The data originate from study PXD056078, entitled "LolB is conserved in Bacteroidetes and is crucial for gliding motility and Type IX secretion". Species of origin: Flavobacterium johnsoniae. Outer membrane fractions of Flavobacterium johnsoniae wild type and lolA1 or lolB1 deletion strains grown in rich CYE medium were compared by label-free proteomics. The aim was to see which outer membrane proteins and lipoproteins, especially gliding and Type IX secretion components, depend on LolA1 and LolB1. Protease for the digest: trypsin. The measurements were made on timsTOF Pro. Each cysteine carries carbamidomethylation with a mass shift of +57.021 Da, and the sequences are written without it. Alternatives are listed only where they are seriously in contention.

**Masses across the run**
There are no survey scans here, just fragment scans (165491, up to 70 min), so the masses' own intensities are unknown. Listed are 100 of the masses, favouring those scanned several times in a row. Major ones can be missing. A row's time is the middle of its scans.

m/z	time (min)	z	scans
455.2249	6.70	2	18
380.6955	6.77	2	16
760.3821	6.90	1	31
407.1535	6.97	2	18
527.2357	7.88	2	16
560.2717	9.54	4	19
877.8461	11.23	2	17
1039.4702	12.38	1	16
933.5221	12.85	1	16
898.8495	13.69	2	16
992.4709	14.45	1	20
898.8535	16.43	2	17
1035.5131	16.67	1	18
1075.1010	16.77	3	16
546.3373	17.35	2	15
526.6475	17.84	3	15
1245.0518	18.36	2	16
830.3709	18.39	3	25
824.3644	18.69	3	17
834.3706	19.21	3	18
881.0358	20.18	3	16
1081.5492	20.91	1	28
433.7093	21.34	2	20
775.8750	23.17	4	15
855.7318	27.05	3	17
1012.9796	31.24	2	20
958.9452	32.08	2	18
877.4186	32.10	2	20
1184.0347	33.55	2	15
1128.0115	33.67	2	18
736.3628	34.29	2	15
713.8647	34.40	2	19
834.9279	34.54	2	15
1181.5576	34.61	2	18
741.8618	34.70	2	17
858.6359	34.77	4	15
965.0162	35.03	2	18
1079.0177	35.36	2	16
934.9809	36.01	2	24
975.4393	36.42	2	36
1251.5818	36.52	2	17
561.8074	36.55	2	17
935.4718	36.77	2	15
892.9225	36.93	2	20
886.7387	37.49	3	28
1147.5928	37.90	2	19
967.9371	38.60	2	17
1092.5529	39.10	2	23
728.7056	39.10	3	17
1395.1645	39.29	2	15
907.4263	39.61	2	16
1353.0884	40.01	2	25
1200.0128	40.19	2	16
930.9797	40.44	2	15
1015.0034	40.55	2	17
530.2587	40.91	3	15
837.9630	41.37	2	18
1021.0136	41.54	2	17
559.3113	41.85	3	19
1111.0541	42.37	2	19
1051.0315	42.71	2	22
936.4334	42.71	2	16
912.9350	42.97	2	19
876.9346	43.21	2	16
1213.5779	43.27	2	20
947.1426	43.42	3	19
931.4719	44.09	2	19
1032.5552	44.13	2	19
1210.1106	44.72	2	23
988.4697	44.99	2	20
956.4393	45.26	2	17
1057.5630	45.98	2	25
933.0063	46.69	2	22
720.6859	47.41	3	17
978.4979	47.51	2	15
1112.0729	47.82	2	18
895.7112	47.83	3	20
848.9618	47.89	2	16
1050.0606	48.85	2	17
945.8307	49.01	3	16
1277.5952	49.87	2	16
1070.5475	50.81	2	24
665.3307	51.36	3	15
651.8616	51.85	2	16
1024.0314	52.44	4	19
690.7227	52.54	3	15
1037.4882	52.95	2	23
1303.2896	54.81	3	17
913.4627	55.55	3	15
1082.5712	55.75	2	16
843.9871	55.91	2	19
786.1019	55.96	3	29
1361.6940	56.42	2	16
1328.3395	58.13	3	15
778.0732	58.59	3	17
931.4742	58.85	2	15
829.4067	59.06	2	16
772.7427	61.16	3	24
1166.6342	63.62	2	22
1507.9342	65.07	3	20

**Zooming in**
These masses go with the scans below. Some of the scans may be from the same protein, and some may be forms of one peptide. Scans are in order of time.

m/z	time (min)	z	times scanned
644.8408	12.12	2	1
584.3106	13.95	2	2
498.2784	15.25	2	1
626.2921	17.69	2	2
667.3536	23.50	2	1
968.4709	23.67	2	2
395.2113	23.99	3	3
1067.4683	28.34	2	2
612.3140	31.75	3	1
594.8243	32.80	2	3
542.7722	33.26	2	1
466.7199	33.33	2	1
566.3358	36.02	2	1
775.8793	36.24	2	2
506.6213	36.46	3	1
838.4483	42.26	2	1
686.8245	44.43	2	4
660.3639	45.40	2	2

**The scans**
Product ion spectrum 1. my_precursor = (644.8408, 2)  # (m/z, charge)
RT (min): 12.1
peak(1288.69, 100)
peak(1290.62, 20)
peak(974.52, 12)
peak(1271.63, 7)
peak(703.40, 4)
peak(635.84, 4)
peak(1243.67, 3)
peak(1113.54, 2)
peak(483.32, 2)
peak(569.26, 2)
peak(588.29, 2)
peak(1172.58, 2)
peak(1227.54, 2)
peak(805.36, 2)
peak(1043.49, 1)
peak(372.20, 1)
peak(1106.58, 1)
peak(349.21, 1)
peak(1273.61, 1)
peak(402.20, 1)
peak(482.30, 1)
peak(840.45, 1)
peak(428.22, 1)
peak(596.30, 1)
Annotated peaks:
mz,ion
349.21,y3
703.40,y6
974.52,y9
372.20,b3
635.84,prec-18(2+)
1288.69,prec
What it could be:
* WKGDVPKETTK | 0.90

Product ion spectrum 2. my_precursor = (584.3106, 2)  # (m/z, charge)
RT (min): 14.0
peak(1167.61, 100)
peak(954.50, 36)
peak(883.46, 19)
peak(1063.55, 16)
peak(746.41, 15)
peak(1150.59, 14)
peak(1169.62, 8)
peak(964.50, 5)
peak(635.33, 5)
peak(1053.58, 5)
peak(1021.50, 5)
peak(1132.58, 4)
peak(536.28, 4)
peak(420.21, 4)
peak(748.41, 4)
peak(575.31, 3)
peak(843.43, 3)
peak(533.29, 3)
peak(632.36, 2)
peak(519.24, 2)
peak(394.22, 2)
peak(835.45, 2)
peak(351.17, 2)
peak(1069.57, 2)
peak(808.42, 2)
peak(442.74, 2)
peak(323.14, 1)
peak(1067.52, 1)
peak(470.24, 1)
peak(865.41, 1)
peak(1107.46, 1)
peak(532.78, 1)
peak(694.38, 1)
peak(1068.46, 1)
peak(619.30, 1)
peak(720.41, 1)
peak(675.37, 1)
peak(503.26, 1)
Annotated peaks:
mz,ion
420.21,y4
533.29,y5
632.36,y6
746.41,y7
883.46,y8
954.50,y9
1053.58,y10
635.33,b6
748.41,b7
835.45,b8
1021.50,b10
720.41,a7
575.31,prec-18(2+)
1167.61,prec
What it could be:
* NVAHNVISADK | 0.99

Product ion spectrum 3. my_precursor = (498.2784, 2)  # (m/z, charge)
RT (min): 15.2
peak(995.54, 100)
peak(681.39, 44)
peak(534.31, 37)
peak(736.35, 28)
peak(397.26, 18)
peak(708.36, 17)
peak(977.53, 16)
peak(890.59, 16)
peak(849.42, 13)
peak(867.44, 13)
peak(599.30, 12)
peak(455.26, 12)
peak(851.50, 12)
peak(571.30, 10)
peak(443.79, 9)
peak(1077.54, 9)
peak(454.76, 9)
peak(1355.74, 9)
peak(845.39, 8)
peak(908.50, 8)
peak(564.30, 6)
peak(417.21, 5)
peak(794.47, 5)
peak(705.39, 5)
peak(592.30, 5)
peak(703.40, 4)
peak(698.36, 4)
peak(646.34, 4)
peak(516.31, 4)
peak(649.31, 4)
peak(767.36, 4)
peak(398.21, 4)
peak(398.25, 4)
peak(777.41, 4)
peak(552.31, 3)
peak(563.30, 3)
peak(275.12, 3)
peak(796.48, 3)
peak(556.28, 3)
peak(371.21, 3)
Annotated peaks:
mz,ion
397.26,y3
534.31,y4
681.39,y5
794.47,y6
851.50,y7
908.50,y8
454.76,y8(2+)
599.30,b6
736.35,b7
516.31,y4-18
571.30,a6
708.36,a7
995.54,prec
What it could be:
* SGGLFHHIK | 0.99

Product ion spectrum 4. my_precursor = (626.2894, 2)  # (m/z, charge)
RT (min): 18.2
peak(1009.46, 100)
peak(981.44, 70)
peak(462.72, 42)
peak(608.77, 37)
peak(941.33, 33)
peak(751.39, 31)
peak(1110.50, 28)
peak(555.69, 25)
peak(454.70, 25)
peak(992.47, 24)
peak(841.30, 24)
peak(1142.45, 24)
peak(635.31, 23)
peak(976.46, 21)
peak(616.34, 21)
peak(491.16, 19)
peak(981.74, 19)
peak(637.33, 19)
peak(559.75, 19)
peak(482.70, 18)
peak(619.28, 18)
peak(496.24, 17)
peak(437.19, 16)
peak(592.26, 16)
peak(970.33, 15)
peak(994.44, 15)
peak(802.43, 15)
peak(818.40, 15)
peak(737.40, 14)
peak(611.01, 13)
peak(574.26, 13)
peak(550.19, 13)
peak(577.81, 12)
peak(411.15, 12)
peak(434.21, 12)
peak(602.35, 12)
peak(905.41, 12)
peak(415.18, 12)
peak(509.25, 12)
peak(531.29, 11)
Annotated peaks:
mz,ion
637.33,y5
1009.46,y9
905.41,y8-17
496.24,y9-18(2+)
What it could be:
* NQSGNNSDFIR | 0.60
* anything else | 0.40

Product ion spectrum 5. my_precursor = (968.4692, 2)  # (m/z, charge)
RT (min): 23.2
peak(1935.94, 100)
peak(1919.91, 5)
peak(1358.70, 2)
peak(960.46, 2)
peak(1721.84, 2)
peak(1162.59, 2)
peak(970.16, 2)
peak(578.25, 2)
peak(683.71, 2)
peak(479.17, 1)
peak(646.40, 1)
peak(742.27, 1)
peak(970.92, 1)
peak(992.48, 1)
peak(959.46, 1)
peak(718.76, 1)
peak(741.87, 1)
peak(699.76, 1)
Annotated peaks:
mz,ion
1358.70,y12
1721.84,y15
578.25,b5
959.46,prec-18(2+)
1935.94,prec
What it could be:
* VDSFEPVSSNNDLKEQK | 0.60
* anything else | 0.40

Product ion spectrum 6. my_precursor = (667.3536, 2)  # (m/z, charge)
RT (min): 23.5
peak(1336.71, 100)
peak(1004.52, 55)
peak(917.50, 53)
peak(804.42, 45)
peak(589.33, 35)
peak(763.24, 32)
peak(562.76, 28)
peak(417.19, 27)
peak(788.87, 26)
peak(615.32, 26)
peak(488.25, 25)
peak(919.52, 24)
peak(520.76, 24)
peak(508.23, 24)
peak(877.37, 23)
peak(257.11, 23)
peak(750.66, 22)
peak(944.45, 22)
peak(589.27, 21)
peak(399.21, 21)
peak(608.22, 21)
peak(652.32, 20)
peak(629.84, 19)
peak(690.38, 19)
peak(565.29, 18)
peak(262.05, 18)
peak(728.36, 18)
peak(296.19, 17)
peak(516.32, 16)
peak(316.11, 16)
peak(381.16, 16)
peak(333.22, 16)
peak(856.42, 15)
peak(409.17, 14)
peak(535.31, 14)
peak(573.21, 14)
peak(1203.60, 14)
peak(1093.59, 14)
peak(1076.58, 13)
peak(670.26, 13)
Annotated peaks:
mz,ion
589.33,y5
690.38,y6
804.42,y7
917.50,y8
1004.52,y9
615.32,y11-17(2+)
728.36,b7-17
What it could be:
* SELSINTTQNVK | 0.90

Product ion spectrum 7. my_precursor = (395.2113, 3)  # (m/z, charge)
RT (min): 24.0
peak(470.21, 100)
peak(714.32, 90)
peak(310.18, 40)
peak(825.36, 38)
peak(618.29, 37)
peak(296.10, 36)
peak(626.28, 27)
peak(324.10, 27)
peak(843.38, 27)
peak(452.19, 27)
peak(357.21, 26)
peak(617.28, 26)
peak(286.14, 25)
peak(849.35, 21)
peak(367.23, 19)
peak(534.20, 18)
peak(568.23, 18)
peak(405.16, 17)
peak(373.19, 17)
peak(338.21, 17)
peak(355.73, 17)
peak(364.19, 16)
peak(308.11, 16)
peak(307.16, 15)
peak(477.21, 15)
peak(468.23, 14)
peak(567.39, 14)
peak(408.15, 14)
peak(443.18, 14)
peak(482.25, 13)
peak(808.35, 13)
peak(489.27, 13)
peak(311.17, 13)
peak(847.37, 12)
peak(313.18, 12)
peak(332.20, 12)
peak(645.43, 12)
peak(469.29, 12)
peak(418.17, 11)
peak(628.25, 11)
Annotated peaks:
mz,ion
310.18,y2
470.21,y3
617.28,y4
714.32,y5
843.38,y6
825.36,y6-18
405.16,internal PFC
568.23,internal PFCY
What it could be:
* LVKEPFCYK | 0.99

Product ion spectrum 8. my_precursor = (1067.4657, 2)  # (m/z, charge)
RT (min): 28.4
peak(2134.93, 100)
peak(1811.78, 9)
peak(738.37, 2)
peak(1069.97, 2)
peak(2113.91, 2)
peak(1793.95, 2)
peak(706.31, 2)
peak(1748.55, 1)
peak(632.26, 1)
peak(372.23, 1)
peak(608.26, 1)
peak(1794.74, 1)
Annotated peaks: none made
What it could be: not identified

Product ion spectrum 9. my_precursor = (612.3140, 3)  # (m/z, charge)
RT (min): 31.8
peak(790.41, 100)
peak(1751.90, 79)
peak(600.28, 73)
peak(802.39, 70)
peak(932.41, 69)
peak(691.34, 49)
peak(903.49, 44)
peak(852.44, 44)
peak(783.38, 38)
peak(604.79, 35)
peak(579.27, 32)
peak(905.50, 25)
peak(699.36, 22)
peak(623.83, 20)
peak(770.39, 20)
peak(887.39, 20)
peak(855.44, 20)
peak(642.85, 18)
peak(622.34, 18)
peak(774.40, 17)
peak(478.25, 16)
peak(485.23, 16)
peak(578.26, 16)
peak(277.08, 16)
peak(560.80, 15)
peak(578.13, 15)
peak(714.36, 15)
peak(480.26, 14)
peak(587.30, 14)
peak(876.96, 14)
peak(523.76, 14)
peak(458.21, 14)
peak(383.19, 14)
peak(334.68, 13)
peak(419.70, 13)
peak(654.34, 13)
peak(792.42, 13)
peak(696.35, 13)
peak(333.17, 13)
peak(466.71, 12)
Annotated peaks:
mz,ion
578.26,y5
691.34,y6
790.41,y7
903.49,y8
714.36,b6
932.41,b8
466.71,b8(2+)
783.38,b7-18
What it could be:
* QRAETQSMIVLMNGEK | 0.90

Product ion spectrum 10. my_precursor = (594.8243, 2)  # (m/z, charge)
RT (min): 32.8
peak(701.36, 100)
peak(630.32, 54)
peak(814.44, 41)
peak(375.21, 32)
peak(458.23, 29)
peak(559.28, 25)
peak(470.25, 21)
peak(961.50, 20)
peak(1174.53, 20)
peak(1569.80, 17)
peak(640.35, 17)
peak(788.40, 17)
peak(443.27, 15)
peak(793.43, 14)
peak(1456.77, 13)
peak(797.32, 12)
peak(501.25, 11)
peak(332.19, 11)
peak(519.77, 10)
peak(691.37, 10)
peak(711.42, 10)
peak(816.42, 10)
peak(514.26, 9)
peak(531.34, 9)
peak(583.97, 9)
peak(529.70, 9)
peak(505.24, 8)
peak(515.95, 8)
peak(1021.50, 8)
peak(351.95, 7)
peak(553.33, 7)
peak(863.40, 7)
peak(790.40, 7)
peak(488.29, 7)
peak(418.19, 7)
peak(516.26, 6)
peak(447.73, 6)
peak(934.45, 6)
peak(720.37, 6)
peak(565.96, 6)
Annotated peaks:
mz,ion
458.23,y4
559.28,y5
630.32,y6
701.36,y7
814.44,y8
961.50,y9
375.21,b3
488.29,b4
What it could be:
* INFIAATPGER | 0.99

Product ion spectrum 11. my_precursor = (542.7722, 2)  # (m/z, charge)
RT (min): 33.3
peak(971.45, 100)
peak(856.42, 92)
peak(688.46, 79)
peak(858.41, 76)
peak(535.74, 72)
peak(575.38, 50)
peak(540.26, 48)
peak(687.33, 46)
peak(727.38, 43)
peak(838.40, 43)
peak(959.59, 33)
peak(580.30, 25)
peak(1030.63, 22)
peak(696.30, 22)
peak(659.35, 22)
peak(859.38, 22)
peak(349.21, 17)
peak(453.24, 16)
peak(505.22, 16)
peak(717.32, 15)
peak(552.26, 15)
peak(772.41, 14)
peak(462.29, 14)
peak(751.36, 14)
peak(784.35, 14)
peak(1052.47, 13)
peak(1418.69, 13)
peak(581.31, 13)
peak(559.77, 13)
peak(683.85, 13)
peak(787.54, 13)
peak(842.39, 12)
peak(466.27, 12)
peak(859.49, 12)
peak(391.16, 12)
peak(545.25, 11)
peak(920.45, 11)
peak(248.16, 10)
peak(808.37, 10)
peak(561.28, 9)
Annotated peaks:
mz,ion
248.16,y2
466.27,y4
580.30,y5
727.38,y6
856.42,y7
971.45,y8
838.40,y7-18
391.16,internal EFN
What it could be:
* LDEFNFATK | 0.99

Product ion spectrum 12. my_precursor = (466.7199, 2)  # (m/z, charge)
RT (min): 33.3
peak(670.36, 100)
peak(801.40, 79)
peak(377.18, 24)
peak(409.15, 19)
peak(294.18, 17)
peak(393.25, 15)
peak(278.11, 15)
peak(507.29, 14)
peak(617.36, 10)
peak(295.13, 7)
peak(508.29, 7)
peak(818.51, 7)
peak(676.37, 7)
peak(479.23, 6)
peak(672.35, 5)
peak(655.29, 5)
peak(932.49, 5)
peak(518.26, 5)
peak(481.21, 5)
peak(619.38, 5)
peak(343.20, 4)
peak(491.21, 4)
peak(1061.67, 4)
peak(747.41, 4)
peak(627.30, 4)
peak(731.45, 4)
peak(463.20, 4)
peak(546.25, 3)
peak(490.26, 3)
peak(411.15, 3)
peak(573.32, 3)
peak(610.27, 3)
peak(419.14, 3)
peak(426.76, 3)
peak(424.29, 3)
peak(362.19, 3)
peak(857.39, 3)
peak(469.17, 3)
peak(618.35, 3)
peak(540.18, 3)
Annotated peaks:
mz,ion
294.18,y2
393.25,y3
507.29,y4
670.36,y5
801.40,y6
490.26,y4-17
278.11,internal YN
377.18,internal YNV
409.15,internal MYN
What it could be:
* MMYNVFK | 0.99

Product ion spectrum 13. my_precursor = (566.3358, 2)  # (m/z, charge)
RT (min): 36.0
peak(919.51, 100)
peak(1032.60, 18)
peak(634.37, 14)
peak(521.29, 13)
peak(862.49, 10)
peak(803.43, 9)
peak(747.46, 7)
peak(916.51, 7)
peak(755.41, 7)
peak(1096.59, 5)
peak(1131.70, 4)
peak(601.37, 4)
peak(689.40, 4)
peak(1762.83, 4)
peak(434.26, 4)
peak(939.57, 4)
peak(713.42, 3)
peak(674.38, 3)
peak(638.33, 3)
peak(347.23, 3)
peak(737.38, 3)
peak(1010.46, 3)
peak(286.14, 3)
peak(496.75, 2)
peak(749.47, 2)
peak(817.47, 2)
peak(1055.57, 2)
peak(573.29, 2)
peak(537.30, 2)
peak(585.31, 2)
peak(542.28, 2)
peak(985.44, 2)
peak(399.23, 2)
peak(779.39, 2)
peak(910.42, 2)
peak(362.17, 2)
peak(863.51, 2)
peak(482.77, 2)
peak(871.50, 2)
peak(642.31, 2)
Annotated peaks:
mz,ion
347.23,y3
434.26,y4
521.29,y5
634.37,y6
747.46,y7
862.49,y8
919.51,y9
1032.60,y10
286.14,internal IGD
What it could be:
* VIGDLISSTVK | 0.99

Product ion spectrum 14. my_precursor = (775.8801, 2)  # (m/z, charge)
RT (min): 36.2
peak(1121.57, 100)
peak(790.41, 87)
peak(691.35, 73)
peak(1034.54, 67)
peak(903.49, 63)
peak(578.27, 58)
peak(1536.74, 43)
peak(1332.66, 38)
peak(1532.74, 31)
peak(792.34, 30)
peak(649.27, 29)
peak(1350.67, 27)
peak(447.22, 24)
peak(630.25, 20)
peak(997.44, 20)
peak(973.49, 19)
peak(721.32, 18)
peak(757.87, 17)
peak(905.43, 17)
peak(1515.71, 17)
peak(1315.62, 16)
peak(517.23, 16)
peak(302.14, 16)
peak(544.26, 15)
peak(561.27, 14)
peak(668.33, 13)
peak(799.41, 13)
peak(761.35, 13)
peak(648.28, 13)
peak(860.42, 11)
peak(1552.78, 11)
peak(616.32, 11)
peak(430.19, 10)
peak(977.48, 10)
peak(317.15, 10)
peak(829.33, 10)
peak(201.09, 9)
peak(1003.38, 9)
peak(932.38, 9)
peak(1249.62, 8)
Relative to scan 9, this peptide measures about 284.17 Da lighter. The peaks in common include that scan's y5, y6, y7 and y8. Moved by the same mass: scan 9's b6 to 430.19 (b4 here).
Annotated peaks:
mz,ion
447.22,y4
578.27,y5
691.35,y6
790.41,y7
903.49,y8
1034.54,y9
1121.57,y10
1249.62,y11
1350.67,y12
201.09,b2
302.14,b3
430.19,b4
517.23,b5
648.28,b6
761.35,b7
860.42,b8
973.49,b9
616.32,y11-18(2+)
1332.66,y12-18
630.25,b6-18
317.15,internal TQS
What it could be:
* AETQSMIVLMNGEK | 0.99

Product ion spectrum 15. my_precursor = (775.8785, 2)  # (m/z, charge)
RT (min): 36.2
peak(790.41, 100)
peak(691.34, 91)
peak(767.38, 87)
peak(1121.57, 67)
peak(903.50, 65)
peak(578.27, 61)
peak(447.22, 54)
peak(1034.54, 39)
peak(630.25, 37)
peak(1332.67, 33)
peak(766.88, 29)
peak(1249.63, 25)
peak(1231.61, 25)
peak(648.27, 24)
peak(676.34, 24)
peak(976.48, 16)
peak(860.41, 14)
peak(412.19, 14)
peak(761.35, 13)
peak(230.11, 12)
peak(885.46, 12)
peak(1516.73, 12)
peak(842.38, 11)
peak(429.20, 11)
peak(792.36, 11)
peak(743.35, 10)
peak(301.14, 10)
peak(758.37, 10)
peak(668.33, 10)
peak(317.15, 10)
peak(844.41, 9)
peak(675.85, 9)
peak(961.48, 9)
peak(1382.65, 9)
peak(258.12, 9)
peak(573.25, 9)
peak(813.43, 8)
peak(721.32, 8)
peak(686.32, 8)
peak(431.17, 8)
The same precursor as scan 14 and at about the same time. The peaks in common include scan 14's y4, y5, y6, y7, y8, y9, y10 and y11.
Annotated peaks:
mz,ion
447.22,y4
578.27,y5
691.34,y6
790.41,y7
903.50,y8
1034.54,y9
1121.57,y10
1249.63,y11
675.85,y12(2+)
648.27,b6
761.35,b7
860.41,b8
429.20,y4-18
1231.61,y11-18
1332.67,y12-18
412.19,b4-18
630.25,b6-18
743.35,b7-18
766.88,prec-18(2+)
767.38,prec-17(2+)
317.15,internal TQS
What it could be:
* AETQSMIVLMNGEK | 0.99

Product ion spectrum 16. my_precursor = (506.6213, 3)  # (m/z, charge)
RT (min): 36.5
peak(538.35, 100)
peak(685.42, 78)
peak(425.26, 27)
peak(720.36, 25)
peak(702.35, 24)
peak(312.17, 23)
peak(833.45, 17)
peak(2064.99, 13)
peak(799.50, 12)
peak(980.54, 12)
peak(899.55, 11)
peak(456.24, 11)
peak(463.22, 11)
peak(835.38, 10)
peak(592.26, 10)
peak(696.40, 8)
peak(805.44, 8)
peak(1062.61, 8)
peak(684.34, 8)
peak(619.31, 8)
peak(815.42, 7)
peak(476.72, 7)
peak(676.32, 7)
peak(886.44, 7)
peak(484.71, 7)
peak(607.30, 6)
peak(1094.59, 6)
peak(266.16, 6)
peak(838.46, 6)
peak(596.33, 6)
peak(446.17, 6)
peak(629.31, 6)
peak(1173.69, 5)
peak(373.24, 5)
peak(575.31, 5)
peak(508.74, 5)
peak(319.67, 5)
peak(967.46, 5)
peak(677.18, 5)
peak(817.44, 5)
Annotated peaks:
mz,ion
312.17,y2
425.26,y3
538.35,y4
685.42,y5
899.55,y7
1062.61,y8
596.33,y9(2+)
456.24,b4
619.31,b5
720.36,b6
833.45,b7
702.35,b6-18
815.42,b7-18
805.44,a7
What it could be:
* KPTEYTLFLLHR | 0.99

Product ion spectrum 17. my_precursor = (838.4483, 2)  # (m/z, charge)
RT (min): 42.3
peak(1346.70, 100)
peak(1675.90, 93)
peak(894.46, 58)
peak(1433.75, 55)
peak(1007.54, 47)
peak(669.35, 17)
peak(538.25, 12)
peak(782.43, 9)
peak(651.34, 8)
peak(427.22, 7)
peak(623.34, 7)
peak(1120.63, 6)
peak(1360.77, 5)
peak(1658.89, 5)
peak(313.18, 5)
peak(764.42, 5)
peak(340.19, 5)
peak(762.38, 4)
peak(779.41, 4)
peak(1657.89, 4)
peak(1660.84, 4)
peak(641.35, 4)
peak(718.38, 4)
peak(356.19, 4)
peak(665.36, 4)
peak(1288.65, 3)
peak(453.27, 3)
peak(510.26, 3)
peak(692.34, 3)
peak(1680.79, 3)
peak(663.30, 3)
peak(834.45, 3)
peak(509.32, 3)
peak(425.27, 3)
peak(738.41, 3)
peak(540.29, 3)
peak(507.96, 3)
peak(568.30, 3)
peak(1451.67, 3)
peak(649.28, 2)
Annotated peaks:
mz,ion
623.34,y5
894.46,y8
1007.54,y9
1120.63,y10
1433.75,y13
427.22,b4
669.35,b6
782.43,b7
538.25,b5-18
651.34,b6-18
764.42,b7-18
641.35,a6
340.19,internal PEI
453.27,internal PEII
What it could be:
* EISPEIIN(deam)GVDYVVK | 0.95

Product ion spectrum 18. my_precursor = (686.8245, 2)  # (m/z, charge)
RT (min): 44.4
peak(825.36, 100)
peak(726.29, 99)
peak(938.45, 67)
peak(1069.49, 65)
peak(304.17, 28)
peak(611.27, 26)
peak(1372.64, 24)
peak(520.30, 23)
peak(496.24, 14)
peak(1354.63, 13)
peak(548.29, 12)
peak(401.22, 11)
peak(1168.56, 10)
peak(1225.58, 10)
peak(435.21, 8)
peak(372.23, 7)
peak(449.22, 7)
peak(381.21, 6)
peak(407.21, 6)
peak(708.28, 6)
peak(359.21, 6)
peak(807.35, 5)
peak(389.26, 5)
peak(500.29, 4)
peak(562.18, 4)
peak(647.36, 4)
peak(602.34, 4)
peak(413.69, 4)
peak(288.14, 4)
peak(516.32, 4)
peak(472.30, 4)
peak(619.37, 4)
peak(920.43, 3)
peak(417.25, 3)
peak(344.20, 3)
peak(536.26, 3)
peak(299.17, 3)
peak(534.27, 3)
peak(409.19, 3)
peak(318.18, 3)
Annotated peaks:
mz,ion
304.17,y2
435.21,y3
548.29,y4
825.36,b6
938.45,b7
1069.49,b8
1225.58,y9-18
807.35,b6-18
920.43,b7-18
1372.64,prec
What it could be:
* EPFCYKLMER | 0.65
* anything else | 0.35

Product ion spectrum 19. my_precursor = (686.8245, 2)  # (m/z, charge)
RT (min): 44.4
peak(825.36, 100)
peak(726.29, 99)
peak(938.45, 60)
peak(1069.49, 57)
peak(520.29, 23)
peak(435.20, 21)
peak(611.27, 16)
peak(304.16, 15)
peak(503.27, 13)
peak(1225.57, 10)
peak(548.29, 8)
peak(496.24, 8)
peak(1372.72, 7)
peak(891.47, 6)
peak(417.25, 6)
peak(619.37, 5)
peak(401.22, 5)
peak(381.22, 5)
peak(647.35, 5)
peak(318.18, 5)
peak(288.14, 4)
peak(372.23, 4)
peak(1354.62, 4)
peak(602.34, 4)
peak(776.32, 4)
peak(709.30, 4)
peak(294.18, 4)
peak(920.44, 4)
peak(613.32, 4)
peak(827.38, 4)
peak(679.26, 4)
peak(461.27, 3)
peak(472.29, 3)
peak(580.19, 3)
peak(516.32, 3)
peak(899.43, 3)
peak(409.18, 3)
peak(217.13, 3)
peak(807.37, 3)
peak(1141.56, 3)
Annotated peaks:
mz,ion
304.16,y2
435.20,y3
548.29,y4
825.36,b6
938.45,b7
1069.49,b8
679.26,b5-18
920.44,b7-18
What it could be:
* EPFCYKLMER | 0.60
* anything else | 0.40

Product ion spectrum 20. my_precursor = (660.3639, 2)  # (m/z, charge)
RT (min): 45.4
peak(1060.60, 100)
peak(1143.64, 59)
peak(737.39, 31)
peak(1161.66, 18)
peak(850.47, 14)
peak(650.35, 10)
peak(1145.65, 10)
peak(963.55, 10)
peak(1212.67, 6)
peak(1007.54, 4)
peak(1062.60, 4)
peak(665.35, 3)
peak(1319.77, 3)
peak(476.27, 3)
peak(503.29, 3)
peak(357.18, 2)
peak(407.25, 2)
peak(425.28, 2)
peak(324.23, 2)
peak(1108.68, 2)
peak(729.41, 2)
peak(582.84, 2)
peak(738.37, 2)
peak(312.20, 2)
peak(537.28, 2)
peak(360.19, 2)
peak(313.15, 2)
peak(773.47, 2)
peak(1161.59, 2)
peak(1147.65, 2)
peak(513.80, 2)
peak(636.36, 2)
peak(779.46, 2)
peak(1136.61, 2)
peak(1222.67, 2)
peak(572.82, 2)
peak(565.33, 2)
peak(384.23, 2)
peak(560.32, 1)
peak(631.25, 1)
Annotated peaks:
mz,ion
503.29,y5
650.35,y6
737.39,y7
850.47,y8
963.55,y9
1060.60,y10
1161.66,y11
357.18,b4
360.19,y7-18(2+)
1143.64,y11-18
572.82,y11-17(2+)
565.33,b6-18
324.23,internal PLL
What it could be:
* ASTPLLSFGLADK | 0.99

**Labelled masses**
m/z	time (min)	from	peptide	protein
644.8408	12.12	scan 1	WKGDVPKETTK	Lipoprotein (A0A1M5UAP9)
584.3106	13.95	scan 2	NVAHNVISADK	L-threonylcarbamoyladenylate synthase (A0A1M5P792)
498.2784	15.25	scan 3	SGGLFHHIK	Lipoprotein (A0A1M5UAP9)
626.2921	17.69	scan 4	NQSGNNSDFIR (uncertain)	Uncharacterized membrane protein YckC, RDD family (A0A1M5PTQ0), if the peptide is right
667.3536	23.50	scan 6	SELSINTTQNVK	Uncharacterized membrane protein YckC, RDD family (A0A1M5PTQ0)
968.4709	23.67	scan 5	VDSFEPVSSNNDLKEQK (uncertain)	Uncharacterized protein (A0A1M5TFI1), if the peptide is right
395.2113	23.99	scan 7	LVKEPFCYK	L-threonylcarbamoyladenylate synthase (A0A1M5P792)
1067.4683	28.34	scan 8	unknown	-
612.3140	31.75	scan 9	QRAETQSMIVLMNGEK	L-threonylcarbamoyladenylate synthase (A0A1M5P792)
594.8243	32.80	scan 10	INFIAATPGER	Uncharacterized membrane protein YckC, RDD family (A0A1M5PTQ0)
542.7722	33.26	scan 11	LDEFNFATK	Uncharacterized membrane-anchored protein YjiN, DUF445 family (A0A1M5FWI9)
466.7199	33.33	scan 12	MMYNVFK	L-threonylcarbamoyladenylate synthase (A0A1M5P792)
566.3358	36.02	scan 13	VIGDLISSTVK	Uncharacterized membrane-anchored protein YjiN, DUF445 family (A0A1M5FWI9)
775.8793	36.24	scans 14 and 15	AETQSMIVLMNGEK	L-threonylcarbamoyladenylate synthase (A0A1M5P792)
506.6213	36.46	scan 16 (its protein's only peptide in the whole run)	KPTEYTLFLLHR	Immunity protein 30 domain-containing protein (A5FLJ1) (rests on one peptide)
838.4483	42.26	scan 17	EISPEIIN(deam)GVDYVVK	L-threonylcarbamoyladenylate synthase (A0A1M5P792)
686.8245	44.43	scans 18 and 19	EPFCYKLMER (uncertain)	L-threonylcarbamoyladenylate synthase (A0A1M5P792), if the peptide is right
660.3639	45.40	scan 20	ASTPLLSFGLADK	Uncharacterized membrane-anchored protein YjiN, DUF445 family (A0A1M5FWI9)

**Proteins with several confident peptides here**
- Scans 1 and 3: 2 peptides of Lipoprotein (SAMN05444388_11374, A0A1M5UAP9). These scans cover residues 150-158 and 174-184 of its 198 residues.
- Scans 2, 7, 9, 12, 14, 15 and 17: 6 peptides of L-threonylcarbamoyladenylate synthase (SAMN05444388_105257, A0A1M5P792). These scans cover residues 49-71, 97-107, 113-121 and 148-162 of its 189 residues. Scans 18 and 19 may belong here too.
- Scans 6 and 10: 2 peptides of Uncharacterized membrane protein YckC, RDD family (SAMN05444388_10629, A0A1M5PTQ0). These scans cover residues 2-24 of its 247 residues. Scan 4 may belong here too.
- Scans 11, 13 and 20: 3 peptides of Uncharacterized membrane-anchored protein YjiN, DUF445 family (SAMN05444388_101142, A0A1M5FWI9). These scans cover residues 109-117, 214-226 and 358-368 of its 417 residues.